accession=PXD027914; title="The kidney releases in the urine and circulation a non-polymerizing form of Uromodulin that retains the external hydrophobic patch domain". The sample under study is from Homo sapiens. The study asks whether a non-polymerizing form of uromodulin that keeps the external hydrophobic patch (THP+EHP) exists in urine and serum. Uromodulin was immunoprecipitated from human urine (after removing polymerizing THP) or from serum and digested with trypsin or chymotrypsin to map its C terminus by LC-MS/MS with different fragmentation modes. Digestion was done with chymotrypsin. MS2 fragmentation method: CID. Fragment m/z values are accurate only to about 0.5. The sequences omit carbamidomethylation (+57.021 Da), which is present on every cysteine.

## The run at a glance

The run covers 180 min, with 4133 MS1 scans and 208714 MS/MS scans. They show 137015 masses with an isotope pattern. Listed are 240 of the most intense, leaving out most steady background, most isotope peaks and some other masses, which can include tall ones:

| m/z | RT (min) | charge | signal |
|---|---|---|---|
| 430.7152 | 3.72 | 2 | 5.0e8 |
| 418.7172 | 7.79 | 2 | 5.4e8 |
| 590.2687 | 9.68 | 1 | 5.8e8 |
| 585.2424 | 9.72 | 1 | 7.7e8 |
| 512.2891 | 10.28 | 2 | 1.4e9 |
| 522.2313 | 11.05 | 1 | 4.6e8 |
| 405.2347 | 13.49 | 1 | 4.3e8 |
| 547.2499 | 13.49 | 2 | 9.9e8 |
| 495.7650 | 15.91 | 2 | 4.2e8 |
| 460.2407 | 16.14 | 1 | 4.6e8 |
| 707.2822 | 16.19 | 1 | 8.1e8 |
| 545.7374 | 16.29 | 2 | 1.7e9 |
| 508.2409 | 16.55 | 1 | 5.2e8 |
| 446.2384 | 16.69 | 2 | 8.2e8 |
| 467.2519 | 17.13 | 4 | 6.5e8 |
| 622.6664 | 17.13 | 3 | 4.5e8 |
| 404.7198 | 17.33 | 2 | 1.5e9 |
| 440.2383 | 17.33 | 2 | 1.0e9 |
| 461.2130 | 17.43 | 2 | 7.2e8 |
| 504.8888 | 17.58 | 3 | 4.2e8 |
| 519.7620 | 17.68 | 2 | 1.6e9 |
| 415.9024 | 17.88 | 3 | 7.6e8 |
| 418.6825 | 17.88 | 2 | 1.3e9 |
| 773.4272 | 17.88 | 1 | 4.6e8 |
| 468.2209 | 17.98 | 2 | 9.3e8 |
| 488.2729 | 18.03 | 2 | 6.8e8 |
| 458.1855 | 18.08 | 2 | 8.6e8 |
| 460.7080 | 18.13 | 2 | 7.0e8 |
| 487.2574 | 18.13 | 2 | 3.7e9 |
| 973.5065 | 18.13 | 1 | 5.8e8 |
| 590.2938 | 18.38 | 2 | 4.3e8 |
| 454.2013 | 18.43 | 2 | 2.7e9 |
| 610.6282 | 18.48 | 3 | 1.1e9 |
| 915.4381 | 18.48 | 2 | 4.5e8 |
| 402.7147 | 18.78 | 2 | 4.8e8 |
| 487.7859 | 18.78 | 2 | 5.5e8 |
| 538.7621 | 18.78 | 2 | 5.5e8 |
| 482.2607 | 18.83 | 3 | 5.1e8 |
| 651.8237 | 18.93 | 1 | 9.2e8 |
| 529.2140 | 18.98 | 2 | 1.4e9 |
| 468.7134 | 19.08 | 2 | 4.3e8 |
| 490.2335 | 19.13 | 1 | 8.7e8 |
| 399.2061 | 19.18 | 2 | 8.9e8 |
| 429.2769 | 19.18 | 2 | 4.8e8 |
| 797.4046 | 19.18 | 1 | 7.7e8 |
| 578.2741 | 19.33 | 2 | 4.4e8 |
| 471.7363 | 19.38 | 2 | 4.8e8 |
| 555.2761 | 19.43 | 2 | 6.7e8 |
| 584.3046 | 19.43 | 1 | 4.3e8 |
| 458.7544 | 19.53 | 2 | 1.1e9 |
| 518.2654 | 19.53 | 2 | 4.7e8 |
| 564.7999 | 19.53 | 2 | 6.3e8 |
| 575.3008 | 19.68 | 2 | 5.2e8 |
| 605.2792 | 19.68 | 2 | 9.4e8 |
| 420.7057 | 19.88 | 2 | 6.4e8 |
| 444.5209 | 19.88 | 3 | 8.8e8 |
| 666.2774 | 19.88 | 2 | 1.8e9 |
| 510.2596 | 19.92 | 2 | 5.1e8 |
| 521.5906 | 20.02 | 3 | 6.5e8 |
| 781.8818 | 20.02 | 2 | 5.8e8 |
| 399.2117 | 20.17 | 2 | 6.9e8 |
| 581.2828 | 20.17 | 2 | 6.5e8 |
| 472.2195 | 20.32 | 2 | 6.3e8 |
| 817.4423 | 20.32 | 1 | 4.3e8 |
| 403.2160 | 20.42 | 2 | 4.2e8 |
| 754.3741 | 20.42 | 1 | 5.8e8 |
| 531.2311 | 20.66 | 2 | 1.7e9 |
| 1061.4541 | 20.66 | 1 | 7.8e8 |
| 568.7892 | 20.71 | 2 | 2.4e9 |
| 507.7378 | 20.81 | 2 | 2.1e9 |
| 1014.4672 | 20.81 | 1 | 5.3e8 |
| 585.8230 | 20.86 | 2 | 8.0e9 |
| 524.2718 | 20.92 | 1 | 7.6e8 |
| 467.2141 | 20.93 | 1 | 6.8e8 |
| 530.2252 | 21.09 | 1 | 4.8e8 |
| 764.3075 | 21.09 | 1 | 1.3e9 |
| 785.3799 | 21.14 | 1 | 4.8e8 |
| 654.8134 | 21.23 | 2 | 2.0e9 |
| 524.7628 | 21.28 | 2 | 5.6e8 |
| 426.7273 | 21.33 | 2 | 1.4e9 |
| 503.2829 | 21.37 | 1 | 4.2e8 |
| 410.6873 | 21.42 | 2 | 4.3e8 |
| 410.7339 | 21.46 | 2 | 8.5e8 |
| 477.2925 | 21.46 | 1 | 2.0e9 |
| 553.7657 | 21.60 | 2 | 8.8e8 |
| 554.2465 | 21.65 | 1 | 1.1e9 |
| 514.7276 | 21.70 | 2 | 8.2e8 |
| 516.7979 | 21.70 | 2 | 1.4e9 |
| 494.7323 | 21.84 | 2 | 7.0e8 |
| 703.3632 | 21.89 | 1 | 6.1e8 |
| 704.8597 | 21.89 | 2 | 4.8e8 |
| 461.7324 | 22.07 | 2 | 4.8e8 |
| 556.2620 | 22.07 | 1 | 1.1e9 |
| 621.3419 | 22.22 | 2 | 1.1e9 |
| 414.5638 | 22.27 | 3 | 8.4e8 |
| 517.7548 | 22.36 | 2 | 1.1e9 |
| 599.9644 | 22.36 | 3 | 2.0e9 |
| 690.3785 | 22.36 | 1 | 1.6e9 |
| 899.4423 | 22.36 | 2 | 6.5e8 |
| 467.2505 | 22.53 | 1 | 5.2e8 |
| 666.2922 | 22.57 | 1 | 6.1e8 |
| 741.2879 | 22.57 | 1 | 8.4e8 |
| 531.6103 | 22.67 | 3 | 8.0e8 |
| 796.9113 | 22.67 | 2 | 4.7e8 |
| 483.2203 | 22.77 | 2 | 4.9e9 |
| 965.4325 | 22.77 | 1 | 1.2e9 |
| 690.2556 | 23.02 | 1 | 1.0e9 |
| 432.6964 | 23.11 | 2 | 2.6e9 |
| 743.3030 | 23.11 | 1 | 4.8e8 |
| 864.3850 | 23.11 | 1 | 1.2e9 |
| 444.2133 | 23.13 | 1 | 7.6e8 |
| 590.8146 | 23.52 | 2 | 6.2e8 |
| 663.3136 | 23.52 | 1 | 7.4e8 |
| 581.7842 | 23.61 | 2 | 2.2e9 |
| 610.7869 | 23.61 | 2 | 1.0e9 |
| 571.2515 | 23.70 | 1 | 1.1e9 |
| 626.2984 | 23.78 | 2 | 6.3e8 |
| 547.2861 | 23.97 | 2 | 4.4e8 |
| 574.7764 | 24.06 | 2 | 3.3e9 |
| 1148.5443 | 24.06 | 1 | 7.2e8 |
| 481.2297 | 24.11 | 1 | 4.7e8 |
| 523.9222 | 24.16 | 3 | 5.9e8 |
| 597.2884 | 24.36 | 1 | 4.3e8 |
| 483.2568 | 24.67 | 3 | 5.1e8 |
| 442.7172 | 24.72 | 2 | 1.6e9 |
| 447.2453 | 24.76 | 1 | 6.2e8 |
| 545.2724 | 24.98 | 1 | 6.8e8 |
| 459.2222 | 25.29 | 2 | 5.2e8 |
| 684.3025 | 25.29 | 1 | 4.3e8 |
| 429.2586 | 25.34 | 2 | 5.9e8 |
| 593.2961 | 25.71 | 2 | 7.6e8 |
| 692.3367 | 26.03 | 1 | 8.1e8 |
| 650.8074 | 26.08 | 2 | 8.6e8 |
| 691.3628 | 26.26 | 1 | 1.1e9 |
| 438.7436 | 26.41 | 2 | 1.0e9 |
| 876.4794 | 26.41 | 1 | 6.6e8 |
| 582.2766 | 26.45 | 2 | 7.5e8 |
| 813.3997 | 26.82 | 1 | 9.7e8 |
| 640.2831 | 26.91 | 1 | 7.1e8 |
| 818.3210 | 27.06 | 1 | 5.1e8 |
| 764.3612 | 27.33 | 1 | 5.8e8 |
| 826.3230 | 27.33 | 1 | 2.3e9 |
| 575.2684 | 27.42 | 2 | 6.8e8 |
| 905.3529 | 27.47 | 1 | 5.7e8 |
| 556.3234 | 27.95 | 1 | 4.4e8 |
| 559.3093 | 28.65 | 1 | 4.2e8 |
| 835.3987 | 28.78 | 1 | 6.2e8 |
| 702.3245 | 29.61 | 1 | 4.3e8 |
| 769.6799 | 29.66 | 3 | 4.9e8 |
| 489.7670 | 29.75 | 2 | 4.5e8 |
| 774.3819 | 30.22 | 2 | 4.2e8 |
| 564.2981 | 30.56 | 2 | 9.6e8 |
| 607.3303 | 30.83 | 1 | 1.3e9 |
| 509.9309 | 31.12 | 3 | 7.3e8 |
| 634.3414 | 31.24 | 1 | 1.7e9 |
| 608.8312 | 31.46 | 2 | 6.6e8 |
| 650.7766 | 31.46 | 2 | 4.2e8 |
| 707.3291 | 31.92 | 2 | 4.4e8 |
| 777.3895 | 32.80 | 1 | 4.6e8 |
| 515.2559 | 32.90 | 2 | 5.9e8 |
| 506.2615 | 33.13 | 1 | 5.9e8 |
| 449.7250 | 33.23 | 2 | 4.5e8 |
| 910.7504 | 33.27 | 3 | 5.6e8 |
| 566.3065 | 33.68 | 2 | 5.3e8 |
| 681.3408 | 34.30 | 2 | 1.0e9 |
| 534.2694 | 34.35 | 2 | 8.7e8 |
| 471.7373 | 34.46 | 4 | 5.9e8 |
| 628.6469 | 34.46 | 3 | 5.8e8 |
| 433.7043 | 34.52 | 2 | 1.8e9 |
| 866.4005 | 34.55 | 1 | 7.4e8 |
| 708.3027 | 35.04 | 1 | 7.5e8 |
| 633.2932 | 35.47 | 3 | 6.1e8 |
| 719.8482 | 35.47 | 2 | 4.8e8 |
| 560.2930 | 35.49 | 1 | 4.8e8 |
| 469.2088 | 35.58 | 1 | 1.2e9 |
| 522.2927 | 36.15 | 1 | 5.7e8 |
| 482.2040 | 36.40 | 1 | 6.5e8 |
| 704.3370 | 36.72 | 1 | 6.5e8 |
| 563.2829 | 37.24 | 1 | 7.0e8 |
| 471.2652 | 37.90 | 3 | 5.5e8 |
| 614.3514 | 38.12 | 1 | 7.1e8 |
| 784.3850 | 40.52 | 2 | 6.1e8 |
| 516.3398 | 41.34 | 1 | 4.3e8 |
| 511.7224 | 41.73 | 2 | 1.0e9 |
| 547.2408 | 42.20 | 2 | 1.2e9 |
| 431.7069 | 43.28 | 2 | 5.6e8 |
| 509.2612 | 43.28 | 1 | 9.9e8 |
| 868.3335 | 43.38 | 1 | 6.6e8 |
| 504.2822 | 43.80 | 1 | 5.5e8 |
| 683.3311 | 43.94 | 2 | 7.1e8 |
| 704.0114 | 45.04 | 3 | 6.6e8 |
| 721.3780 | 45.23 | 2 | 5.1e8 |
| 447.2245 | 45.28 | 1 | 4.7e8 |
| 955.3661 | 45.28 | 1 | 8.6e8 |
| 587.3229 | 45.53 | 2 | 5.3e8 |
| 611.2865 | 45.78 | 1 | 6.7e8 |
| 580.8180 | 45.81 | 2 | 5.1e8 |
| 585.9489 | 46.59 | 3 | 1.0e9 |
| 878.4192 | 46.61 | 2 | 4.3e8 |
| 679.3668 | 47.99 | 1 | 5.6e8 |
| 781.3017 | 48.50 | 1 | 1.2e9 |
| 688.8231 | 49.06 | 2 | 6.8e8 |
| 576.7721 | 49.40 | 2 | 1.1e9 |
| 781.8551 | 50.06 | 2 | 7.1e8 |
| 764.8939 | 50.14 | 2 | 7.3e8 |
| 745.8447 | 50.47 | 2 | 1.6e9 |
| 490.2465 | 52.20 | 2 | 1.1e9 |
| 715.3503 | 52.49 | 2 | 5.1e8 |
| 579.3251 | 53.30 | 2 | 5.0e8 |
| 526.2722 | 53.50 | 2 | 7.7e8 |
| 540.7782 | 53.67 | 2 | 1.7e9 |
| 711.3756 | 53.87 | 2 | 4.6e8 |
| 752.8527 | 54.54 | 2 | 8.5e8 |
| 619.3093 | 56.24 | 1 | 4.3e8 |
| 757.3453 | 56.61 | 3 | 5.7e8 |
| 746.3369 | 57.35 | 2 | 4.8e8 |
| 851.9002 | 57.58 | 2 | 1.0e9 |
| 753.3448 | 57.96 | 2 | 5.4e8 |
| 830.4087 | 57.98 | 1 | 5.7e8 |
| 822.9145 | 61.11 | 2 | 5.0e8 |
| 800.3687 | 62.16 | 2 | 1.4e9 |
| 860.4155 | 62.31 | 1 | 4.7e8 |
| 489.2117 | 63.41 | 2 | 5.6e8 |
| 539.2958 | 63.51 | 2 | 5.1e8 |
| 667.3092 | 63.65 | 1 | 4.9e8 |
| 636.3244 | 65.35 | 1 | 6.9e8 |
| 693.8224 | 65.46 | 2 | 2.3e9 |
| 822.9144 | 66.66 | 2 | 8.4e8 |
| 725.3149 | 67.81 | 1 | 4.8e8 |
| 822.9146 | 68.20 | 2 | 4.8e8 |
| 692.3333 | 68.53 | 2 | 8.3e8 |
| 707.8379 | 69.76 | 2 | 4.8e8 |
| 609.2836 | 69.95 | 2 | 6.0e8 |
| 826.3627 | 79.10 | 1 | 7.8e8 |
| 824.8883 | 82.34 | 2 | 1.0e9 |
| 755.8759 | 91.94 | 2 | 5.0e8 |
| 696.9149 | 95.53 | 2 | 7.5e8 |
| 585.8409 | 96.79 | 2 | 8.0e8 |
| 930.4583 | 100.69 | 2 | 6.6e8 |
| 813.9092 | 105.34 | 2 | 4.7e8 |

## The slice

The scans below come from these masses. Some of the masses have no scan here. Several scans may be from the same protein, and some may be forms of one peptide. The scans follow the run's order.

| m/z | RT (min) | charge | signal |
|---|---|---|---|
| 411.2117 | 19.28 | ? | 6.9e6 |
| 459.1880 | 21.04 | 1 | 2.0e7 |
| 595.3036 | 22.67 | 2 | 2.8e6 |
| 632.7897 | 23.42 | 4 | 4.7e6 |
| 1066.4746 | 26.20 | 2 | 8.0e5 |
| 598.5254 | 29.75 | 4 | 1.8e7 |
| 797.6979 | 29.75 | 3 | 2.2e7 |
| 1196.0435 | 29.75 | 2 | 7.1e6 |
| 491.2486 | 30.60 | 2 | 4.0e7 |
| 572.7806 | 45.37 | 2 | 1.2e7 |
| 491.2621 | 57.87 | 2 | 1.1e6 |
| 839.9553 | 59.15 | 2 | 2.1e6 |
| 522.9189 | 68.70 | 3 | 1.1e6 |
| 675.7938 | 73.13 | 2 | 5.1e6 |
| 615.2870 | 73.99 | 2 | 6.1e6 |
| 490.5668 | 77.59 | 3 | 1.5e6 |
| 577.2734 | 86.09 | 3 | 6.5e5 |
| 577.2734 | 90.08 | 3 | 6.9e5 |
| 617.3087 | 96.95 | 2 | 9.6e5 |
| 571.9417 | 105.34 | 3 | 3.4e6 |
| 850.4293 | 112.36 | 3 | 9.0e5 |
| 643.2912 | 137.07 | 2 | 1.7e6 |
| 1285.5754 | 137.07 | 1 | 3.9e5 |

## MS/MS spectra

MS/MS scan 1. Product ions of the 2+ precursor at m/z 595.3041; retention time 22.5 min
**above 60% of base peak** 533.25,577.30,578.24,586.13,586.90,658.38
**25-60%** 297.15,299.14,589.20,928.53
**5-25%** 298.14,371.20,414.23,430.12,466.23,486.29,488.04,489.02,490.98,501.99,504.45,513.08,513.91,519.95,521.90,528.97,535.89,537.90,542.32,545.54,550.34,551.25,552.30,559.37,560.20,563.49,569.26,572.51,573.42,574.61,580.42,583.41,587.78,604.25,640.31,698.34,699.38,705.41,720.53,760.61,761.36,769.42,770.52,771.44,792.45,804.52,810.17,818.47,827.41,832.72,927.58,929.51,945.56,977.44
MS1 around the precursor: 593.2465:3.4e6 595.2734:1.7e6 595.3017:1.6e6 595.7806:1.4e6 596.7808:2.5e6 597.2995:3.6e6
Best candidate: DEKGRAQCLL, outside chance; else TCAASLTVRPGG, outside chance
Ions assigned (first sequence):
430.12  b4
533.25  y4
537.90  y9++
569.26  b5-NH3
604.25  y5
640.31  b6-NH3
945.56  y8

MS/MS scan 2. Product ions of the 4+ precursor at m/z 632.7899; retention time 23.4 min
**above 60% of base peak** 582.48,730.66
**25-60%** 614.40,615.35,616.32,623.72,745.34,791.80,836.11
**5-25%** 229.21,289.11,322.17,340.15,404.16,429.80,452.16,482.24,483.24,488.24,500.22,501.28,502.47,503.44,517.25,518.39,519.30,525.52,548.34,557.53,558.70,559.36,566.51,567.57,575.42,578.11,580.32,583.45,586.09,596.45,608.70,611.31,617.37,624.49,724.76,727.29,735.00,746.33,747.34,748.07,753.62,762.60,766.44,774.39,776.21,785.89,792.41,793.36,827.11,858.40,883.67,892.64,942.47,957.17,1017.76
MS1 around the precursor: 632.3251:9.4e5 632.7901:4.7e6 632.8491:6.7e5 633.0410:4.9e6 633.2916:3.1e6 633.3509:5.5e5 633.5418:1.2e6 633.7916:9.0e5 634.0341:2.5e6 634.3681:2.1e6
Best candidate: SDHPEKVNKDDEEFIESNKMH, secure
Ions assigned:
322.17  b3-H2O
340.15  b3
429.80  y7++
503.44  y8++
518.39  b9++
548.34  b5-H2O
727.29  y6-H2O
730.66  y18+++
745.34  y6
746.33  y6 isotope
747.34  y12++
762.60  b13++
776.21  y19+++ or b7-NH3
827.11  b14-H2O++
836.11  b14++
858.40  y7
892.64  b15++
957.17  b16++

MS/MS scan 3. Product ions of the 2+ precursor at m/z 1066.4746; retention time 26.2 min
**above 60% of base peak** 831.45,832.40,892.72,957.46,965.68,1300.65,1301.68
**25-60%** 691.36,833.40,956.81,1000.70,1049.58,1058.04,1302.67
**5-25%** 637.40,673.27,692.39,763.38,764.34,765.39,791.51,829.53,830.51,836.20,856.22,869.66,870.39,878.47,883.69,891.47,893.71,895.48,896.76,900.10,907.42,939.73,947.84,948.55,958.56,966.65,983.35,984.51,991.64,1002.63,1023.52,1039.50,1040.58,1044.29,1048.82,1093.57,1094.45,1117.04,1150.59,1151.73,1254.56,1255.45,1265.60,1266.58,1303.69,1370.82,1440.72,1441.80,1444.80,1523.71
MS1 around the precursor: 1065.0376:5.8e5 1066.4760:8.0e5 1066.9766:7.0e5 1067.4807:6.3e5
Best candidate: SDHPEKVNKDDEEFIESN, secure
Ions assigned:
892.72  b15++
907.42  b8
965.68  y16++
1000.70  b17++
1150.59  b10
1151.73  b10 isotope
1265.60  b11
1266.58  b11 isotope
1523.71  b13

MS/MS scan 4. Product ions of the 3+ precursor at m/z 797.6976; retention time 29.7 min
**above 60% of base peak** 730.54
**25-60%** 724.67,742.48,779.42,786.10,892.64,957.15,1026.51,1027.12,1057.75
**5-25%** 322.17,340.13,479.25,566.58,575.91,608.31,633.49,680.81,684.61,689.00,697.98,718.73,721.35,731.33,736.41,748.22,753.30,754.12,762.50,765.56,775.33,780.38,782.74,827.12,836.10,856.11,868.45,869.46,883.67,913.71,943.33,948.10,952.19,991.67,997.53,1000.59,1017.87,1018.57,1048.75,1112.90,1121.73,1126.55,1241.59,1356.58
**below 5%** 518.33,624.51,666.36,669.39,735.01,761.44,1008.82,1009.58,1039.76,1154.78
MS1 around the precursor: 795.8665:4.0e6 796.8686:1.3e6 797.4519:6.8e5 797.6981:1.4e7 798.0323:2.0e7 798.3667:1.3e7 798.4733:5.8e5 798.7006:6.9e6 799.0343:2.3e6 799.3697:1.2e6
Against scan 2, this peptide measures about 137.06 Da lighter. Recurring here: scan 2's b3, b9++, b13++, b14++, b15++ and b16++. Moved by the same mass: scan 2's y6 to 608.31 (y5 here), y7 to 721.35 (y6 here).
Best candidate: SDHPEKVNKDDEEFIESNKM, secure
Ions assigned:
322.17  b3-H2O
340.13  b3
479.25  y4
518.33  b9++
575.91  b10++
608.31  y5
624.51  b11-H2O++
633.49  b11++
666.36  a6
689.00  b12-H2O++
697.98  b12++
721.35  y6
730.54  y18+++
748.22  b19+++
753.30  b13-H2O++
762.50  b13++
775.33  b7-H2O
827.12  b14-H2O++
836.10  b14++
868.45  y7
869.46  y7 isotope
883.67  b15-H2O++
892.64  b15++
913.71  y15++
948.10  b16-H2O++
957.15  b16++
991.67  b17-H2O++
997.53  y8
1000.59  b17++
1018.57  b9-NH3
1026.51  y17++
1048.75  b18-H2O++
1057.75  b18++
1121.73  b19++
1126.55  y9
1241.59  y10
1356.58  y11

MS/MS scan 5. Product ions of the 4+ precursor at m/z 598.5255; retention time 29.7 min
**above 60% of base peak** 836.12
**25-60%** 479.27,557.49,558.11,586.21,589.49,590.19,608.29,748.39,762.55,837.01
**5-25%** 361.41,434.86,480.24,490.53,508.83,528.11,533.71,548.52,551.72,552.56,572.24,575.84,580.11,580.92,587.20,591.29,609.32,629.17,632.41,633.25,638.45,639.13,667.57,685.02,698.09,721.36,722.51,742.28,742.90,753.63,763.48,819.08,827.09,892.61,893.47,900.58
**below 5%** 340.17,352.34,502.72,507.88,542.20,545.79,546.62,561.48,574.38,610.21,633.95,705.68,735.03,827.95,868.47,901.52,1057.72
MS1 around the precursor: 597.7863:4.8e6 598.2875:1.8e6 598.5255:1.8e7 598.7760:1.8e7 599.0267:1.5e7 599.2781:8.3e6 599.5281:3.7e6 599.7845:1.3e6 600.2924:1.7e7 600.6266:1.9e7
The same neutral mass as scan 4, in a different charge state and at about the same time. The peaks in common include that scan's b14++, b15++, b18++, b19+++, y4, y5, y6 and y7.
Best candidate: SDHPEKVNKDDEEFIESNKM, secure
Ions assigned:
340.17  b3
361.41  y6++
479.27  y4
480.24  y4 isotope
508.83  b13+++
575.84  b10++
608.29  y5
609.32  y5 isotope
638.45  b16+++
698.09  b12++
721.36  y6
722.51  y6 isotope
742.90  y12++
748.39  b19+++
762.55  b13++
827.09  b14-H2O++
836.12  b14++
868.47  y7
892.61  b15++
1057.72  b18++

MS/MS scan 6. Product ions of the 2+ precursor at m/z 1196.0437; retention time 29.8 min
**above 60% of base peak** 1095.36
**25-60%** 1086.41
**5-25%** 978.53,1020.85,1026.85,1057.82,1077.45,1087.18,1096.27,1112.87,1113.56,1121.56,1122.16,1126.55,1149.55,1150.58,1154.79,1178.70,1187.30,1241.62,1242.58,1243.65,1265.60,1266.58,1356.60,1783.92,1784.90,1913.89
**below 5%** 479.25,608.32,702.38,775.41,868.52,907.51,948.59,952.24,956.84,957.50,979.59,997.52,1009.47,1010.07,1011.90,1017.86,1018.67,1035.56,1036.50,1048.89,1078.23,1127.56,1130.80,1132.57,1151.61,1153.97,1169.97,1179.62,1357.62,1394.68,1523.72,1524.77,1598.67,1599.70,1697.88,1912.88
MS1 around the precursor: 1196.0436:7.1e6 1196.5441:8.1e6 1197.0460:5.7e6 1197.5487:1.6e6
Same neutral mass as scan 5, in a different charge state and at about the same time. The peaks in common include scan 5's b18++, y4, y5 and y7.
Best candidate: SDHPEKVNKDDEEFIESNKM, secure
Ions assigned:
479.25  y4
608.32  y5
775.41  b7-H2O
868.52  y7
907.51  b8
997.52  y8
1026.85  y17++
1035.56  b9
1036.50  b9 isotope
1057.82  b18++
1086.41  y18-H2O++
1095.36  y18++
1121.56  b19++
1126.55  y9
1127.56  y9 isotope
1132.57  b10-H2O
1187.30  p-H2O++
1241.62  y10
1242.58  y10 isotope
1265.60  b11
1266.58  b11 isotope
1356.60  y11
1357.62  y11 isotope
1394.68  b12
1523.72  b13
1524.77  b13 isotope
1598.67  y13
1599.70  y13 isotope
1697.88  y14
1783.92  b15
1784.90  b15 isotope
1912.88  b16
1913.89  b16 isotope

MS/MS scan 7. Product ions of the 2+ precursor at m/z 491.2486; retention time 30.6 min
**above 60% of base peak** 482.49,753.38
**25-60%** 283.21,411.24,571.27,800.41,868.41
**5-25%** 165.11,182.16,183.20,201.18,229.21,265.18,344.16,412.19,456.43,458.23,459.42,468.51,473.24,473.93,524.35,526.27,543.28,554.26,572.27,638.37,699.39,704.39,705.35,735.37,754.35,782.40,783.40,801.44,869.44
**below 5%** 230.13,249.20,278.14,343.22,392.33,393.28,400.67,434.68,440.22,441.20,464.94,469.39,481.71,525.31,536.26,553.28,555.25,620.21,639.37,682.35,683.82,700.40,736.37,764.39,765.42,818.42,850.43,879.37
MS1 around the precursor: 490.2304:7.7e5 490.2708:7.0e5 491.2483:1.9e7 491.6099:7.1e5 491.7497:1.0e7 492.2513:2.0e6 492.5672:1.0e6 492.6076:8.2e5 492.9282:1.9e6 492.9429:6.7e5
Best candidate: LDDNIKTY, secure
Ions assigned:
182.16  y1
201.18  a2
229.21  b2
265.18  y2-H2O
283.21  y2
344.16  b3
393.28  y3-H2O
411.24  y3
412.19  y3 isotope
434.68  y7++
440.22  b4-H2O
441.20  b4-NH3
458.23  b4
482.49  p-H2O++
524.35  y4
525.31  y4 isotope
543.28  a5
553.28  b5-H2O
554.26  b5-NH3
555.25  b5-NH3 isotope
571.27  b5
572.27  b5 isotope
638.37  y5
639.37  y5 isotope
682.35  b6-NH3
699.39  b6
700.40  b6 isotope
735.37  y6-H2O
753.38  y6
754.35  y6 isotope
782.40  b7-H2O
783.40  b7-NH3
800.41  b7
801.44  b7 isotope
850.43  y7-H2O
868.41  y7
869.44  y7 isotope

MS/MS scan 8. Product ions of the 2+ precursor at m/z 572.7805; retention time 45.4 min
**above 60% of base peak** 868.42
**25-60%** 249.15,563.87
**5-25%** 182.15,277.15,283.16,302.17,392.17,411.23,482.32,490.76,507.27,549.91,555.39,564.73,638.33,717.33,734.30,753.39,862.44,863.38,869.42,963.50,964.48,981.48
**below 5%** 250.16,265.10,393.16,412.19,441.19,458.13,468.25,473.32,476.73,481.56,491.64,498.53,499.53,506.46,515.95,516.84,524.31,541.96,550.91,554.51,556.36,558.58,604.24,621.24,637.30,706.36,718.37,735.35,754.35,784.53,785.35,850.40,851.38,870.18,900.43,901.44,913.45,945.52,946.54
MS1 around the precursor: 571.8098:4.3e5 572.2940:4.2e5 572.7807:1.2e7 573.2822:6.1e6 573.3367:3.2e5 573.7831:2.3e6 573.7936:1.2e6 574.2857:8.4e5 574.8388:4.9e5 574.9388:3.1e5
Against scan 7, this peptide measures about 163.06 Da heavier. Recurring here: scan 7's y1, y2, y3, y4, y5, y6 and y7. Moved by the same mass: scan 7's b2 to 392.17 (b3 here), b4 to 621.24 (b5 here), b5 to 734.30 (b6 here), b6 to 862.44 (b7 here), b7 to 963.50 (b8 here).
Best candidate: YLDDNIKTY, secure
Ions assigned:
182.15  y1
249.15  a2
265.10  y2-H2O
277.15  b2
283.16  y2
392.17  b3
411.23  y3
412.19  y3 isotope
507.27  b4 or y4-NH3
524.31  y4
563.87  p-H2O++
604.24  b5-NH3
621.24  b5
638.33  y5
717.33  b6-NH3
718.37  b6-NH3 isotope
734.30  b6
753.39  y6
754.35  y6 isotope
850.40  y7-H2O
862.44  b7
863.38  b7 isotope
868.42  y7
869.42  y7 isotope
945.52  b8-H2O
963.50  b8
981.48  y8

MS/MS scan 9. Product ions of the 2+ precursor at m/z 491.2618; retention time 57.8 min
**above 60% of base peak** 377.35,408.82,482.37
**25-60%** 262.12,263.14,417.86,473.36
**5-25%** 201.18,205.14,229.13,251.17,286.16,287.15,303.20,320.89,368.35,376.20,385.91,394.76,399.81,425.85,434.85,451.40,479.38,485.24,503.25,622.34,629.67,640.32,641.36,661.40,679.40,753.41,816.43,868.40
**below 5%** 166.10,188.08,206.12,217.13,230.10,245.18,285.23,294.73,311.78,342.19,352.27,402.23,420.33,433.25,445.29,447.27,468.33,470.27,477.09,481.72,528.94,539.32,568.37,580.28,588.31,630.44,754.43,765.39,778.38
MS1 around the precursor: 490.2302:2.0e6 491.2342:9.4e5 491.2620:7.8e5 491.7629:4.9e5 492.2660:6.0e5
Best candidate: IDLHTVHF, secure
Ions assigned:
166.10  y1
201.18  a2
229.13  b2
285.23  y2-H2O
303.20  y2
342.19  b3
368.35  y6-H2O++
377.35  y6++
402.23  y3
408.82  b7++
434.85  y7++
479.38  b4
482.37  p-H2O++
485.24  y4-H2O
503.25  y4
580.28  b5
622.34  y5-H2O
640.32  y5
641.36  y5 isotope
661.40  b6-H2O
679.40  b6
753.41  y6
754.43  y6 isotope
816.43  b7
868.40  y7

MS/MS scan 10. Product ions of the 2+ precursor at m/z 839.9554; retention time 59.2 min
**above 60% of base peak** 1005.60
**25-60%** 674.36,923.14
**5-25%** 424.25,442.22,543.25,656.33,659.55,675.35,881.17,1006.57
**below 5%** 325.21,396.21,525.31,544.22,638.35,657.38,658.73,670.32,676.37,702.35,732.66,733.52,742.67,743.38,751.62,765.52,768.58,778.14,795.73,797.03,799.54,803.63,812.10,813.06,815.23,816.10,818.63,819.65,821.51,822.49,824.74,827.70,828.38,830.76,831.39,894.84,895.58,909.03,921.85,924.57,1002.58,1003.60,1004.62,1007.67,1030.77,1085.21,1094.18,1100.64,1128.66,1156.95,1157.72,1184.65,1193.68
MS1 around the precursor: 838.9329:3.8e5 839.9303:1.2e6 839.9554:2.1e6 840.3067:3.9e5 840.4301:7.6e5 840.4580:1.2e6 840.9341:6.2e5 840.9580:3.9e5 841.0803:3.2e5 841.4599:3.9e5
Best candidate: unidentified

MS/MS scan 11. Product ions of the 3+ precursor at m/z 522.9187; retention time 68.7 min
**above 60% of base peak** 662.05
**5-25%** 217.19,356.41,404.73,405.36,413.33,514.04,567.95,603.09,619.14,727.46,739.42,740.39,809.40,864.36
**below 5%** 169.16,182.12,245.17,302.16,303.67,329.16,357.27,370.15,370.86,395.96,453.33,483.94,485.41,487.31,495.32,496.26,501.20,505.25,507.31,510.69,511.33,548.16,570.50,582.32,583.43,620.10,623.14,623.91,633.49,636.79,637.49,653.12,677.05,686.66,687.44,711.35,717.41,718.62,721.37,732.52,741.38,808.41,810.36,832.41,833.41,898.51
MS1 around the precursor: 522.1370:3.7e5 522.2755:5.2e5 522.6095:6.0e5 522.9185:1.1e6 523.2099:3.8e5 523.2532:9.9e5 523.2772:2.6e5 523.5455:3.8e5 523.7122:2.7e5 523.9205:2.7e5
Best candidate: LMGMGNEIDLHTVH, secure
Ions assigned:
245.17  b2
405.36  a4
567.95  y10++
633.49  y11++
662.05  y12++
727.46  y13++

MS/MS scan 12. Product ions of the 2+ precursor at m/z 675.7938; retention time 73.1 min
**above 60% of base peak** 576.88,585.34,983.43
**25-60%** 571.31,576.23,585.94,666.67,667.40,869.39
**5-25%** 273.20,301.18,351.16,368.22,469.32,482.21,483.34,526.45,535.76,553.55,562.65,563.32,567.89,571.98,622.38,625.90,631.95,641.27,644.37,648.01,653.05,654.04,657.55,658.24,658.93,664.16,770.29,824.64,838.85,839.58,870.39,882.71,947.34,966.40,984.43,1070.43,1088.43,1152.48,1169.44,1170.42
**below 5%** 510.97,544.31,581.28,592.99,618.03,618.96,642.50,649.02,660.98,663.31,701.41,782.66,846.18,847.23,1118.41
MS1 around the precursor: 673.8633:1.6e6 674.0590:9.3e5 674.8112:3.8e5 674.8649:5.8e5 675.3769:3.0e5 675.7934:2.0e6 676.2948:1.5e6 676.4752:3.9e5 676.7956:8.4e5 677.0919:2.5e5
Best candidate: TMHVGDEVNWY, secure
Ions assigned:
351.16  y2-NH3
368.22  y2
469.32  b4
482.21  y3
563.32  y4-H2O
581.28  y4
585.34  b10++
641.27  b6
666.67  p-H2O++
770.29  b7
869.39  b8
870.39  b8 isotope
966.40  b9-NH3
983.43  b9
984.43  b9 isotope
1118.41  y9
1152.48  b10-NH3
1169.44  b10
1170.42  b10 isotope

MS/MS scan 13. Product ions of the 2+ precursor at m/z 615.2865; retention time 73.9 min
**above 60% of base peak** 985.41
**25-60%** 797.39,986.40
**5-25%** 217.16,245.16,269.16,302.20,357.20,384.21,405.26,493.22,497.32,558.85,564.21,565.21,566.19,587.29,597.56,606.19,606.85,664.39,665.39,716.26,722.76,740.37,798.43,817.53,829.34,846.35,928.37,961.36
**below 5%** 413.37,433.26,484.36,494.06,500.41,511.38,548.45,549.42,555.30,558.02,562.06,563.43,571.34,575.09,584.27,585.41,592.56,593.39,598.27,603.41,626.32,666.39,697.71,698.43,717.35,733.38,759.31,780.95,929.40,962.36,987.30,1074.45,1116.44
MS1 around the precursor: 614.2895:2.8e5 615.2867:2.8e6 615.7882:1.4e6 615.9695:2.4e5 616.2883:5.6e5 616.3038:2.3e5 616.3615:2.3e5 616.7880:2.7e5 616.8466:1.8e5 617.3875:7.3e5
Compared with scan 11, the neutral mass is about 337.18 Da lighter. The peaks in common include scan 11's b2. Moved by the same mass, divided by the ion's charge: that scan's y12++ to 493.22 (y9++ here), y13++ to 558.85 (y10++ here).
Best candidate: LMGMGNEIDLH, secure
Ions assigned:
217.16  a2
245.16  b2
269.16  y2
302.20  b3
384.21  y3
405.26  a4
433.26  b4
493.22  y9++
497.32  y4
558.85  y10++
587.29  b6-NH3
606.19  p-H2O++
626.32  y5
716.26  b7-NH3
717.35  b7-NH3 isotope
733.38  b7
740.37  y6
797.39  y7
798.43  y7 isotope
829.34  b8-NH3
846.35  b8
928.37  y8
929.40  y8 isotope
961.36  b9
962.36  b9 isotope
985.41  y9
986.40  y9 isotope
1074.45  b10
1116.44  y10

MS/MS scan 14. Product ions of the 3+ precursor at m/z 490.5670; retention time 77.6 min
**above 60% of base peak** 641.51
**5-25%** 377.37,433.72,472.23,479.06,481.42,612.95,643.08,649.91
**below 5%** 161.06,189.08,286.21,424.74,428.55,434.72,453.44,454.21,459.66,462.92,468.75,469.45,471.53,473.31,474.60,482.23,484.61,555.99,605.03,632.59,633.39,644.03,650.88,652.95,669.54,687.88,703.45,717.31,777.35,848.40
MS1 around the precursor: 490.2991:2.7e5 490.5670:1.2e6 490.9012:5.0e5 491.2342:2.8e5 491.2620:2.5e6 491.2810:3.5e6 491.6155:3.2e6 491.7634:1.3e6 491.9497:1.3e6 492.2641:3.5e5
Best candidate: GMGNEIDLHTVHF, secure
Ions assigned:
161.06  a2
189.08  b2
377.37  y6++
472.23  b5-NH3
555.99  y9++
612.95  y10++
641.51  y11++

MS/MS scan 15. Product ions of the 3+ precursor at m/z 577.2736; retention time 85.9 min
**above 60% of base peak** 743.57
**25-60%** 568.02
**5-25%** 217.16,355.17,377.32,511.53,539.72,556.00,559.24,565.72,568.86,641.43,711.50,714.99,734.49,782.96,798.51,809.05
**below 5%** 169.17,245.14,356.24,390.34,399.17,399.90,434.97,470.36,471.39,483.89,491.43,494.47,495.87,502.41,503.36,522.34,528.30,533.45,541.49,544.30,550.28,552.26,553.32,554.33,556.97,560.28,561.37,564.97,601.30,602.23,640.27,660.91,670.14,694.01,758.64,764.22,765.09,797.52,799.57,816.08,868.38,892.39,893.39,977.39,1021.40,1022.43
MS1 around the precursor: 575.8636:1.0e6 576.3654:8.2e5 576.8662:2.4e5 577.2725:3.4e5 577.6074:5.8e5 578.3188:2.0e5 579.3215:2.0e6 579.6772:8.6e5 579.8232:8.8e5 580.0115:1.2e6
Compared with scan 11, the neutral mass is about 163.06 Da heavier. Shared peaks include that scan's b2. Moved by the same mass, divided by the ion's charge: scan 11's y12++ to 743.57 (y13++ here), y13++ to 809.05 (y14++ here).
Best candidate: LMGM[Oxidation]GNEIDLHTVHF, secure
Ions assigned:
217.16  a2
245.14  b2
434.97  y7++
491.43  y8++
503.36  y4
539.72  y14+++
556.00  y9++
640.27  y5
641.43  y11++
743.57  y13++
782.96  b14++
809.05  y14++
868.38  y7
977.39  b9

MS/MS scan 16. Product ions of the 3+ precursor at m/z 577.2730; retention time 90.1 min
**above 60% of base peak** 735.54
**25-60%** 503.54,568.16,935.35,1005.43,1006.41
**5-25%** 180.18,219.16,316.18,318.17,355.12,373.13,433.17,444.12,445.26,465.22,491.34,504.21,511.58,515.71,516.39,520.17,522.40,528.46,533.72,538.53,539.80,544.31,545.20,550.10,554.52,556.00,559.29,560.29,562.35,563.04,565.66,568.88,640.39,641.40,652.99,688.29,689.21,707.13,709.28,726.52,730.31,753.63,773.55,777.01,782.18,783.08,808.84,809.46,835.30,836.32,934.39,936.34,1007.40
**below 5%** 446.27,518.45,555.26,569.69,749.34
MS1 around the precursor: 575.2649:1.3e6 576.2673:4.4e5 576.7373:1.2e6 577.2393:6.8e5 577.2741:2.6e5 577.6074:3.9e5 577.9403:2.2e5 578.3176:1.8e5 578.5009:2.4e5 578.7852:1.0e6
The same precursor as scan 15, but 4 min later. A modification may sit on another residue here, which would move the fragments between the two sites. Shared peaks include that scan's b14++, y4, y5, y8++, y9++, y11++, y14++ and y14+++.
Best candidate: LM[Oxidation]GMGNEIDLHTVHF, secure
Ions assigned:
318.17  b3
491.34  y8++
503.54  y4
522.40  b14+++
539.80  y14+++
556.00  y9++
640.39  y5
641.40  y11++
707.13  y12++
726.52  y13-H2O++
735.54  y13++
749.34  b7
753.63  y6
783.08  b14++
808.84  y14++

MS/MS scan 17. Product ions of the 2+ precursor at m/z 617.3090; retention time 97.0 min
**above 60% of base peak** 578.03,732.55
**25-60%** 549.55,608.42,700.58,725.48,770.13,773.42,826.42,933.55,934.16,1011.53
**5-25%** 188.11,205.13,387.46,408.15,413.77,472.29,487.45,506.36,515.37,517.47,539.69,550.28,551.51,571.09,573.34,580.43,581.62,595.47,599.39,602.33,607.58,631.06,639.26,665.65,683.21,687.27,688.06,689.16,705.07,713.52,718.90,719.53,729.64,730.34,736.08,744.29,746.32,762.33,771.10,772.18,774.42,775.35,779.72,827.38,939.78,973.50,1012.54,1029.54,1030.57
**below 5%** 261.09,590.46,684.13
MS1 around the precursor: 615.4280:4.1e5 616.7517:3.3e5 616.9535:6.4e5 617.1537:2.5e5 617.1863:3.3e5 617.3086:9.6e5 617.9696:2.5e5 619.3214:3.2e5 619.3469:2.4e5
Best candidate: EMFPRTPGIW, secure
Ions assigned:
188.11  y1-NH3
205.13  y1
261.09  b2
408.15  b3
413.77  y7++
472.29  y4
487.45  y8++ or b4-H2O
573.34  y5
608.42  p-H2O++
729.64  y6
744.29  b6-H2O
762.33  b6
826.42  y7
827.38  y7 isotope
973.50  y8
1011.53  b9-H2O
1029.54  b9
1030.57  b9 isotope

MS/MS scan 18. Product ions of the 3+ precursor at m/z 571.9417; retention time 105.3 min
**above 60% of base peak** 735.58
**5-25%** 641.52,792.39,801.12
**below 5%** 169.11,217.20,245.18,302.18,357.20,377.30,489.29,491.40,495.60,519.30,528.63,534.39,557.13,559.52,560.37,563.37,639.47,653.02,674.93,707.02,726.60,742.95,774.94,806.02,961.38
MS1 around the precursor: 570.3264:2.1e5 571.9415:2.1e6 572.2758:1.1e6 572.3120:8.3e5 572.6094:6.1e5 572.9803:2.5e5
Relative to scan 16, this peptide measures about 15.99 Da lighter. Recurring here: that scan's y11++ and y13++. Shifted by that mass, divided by the ion's charge: scan 16's y14++ to 801.12.
Best candidate: LMGMGNEIDLHTVHF, secure
Ions assigned:
245.18  b2
641.52  y11++
735.58  y13++
801.12  y14++
961.38  b9

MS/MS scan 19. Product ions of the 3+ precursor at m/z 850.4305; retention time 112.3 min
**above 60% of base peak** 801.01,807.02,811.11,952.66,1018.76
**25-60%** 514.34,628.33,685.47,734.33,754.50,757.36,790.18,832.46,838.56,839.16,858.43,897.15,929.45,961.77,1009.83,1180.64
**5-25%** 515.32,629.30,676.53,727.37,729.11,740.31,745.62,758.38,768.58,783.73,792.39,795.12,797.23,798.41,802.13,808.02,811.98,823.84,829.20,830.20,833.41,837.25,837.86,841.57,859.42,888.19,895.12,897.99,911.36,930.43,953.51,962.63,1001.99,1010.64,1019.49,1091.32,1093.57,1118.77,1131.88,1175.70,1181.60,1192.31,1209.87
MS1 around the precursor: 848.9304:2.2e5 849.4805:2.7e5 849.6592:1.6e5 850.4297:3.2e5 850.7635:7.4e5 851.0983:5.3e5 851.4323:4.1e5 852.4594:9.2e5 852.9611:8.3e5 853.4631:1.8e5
Best candidate: SLIIEALHTDSPDDLATENPERL, secure
Ions assigned:
514.34  y4
515.32  y4 isotope
628.33  y5
629.30  y5 isotope
685.47  y12++
729.11  y13++
754.50  b14++
757.36  y6
758.38  y6 isotope
807.02  b22+++
811.11  b15++
858.43  y7
859.42  y7 isotope
897.15  b17++
929.45  y8
930.43  y8 isotope
961.77  b18++ or y17++
1018.76  b19++
1093.57  b10
1118.77  y20++
1180.64  b11
1181.60  b11 isotope
1209.87  b22++

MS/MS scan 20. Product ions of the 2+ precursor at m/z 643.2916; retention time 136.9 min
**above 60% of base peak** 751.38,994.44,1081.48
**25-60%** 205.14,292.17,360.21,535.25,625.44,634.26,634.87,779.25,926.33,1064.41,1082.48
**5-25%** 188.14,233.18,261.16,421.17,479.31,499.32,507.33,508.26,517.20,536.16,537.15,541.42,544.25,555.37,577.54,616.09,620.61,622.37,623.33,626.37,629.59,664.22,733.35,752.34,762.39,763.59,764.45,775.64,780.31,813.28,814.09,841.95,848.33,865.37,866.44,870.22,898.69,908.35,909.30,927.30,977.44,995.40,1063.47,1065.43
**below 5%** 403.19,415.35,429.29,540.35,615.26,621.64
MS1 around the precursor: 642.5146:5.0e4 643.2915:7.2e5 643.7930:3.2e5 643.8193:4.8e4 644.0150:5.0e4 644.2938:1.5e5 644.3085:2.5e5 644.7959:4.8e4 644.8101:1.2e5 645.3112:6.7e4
Best candidate: FLVFDENESW, secure
Ions assigned:
205.14  y1
233.18  a2
261.16  b2
292.17  y2
360.21  b3
403.19  y3-H2O
421.17  y3
479.31  a4
507.33  b4
508.26  b4 isotope
517.20  y4-H2O
535.25  y4
536.16  y4 isotope
622.37  b5
623.33  b5 isotope
634.26  p-H2O++
664.22  y5
733.35  b6-H2O
751.38  b6
752.34  b6 isotope
779.25  y6
780.31  y6 isotope
848.33  b7-NH3
865.37  b7
866.44  b7 isotope
908.35  y7-H2O
926.33  y7
927.30  y7 isotope
977.44  b8-NH3
994.44  b8
995.40  b8 isotope
1063.47  b9-H2O
1064.41  b9-NH3
1065.43  b9-NH3 isotope
1081.48  b9
1082.48  b9 isotope

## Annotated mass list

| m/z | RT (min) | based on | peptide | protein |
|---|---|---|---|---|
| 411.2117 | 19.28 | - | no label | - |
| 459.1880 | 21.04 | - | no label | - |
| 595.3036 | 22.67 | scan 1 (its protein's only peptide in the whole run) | DEKGRAQCLL (only a guess) | FOXP3, if the peptide is right (rests on one peptide) |
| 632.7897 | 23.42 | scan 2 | SDHPEKVNKDDEEFIESNKMH | CP |
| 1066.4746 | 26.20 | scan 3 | SDHPEKVNKDDEEFIESN | CP |
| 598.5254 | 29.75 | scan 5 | SDHPEKVNKDDEEFIESNKM | CP |
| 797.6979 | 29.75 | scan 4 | SDHPEKVNKDDEEFIESNKM | CP |
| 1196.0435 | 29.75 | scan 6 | SDHPEKVNKDDEEFIESNKM | CP |
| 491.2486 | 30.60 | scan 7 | LDDNIKTY | CP |
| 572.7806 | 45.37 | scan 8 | YLDDNIKTY | CP |
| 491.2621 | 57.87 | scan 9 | IDLHTVHF | CP |
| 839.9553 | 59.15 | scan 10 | no label | - |
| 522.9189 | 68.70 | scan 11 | LMGMGNEIDLHTVH | CP |
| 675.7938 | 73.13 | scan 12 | TMHVGDEVNWY | CP |
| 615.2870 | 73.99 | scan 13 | LMGMGNEIDLH | CP |
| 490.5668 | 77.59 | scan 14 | GMGNEIDLHTVHF | CP |
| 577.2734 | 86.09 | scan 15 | LMGM[Oxidation]GNEIDLHTVHF | CP |
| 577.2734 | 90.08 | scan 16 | LM[Oxidation]GMGNEIDLHTVHF | CP |
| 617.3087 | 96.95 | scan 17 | EMFPRTPGIW | CP |
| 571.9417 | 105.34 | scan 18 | LMGMGNEIDLHTVHF | CP |
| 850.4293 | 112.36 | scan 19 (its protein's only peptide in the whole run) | SLIIEALHTDSPDDLATENPERL | DLL1 (rests on one peptide) |
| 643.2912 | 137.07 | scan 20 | FLVFDENESW | CP |
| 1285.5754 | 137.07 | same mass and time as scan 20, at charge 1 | FLVFDENESW | CP |

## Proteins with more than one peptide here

- Scans 2, 3, 4, 5, 6, 7, 8, 9, 11, 12, 13, 14, 15, 16, 17, 18 and 20: 13 peptides of Ceruloplasmin (CP, P00450). These scans cover residues 920-959, 973-998 and 1027-1036 of its 1065 residues.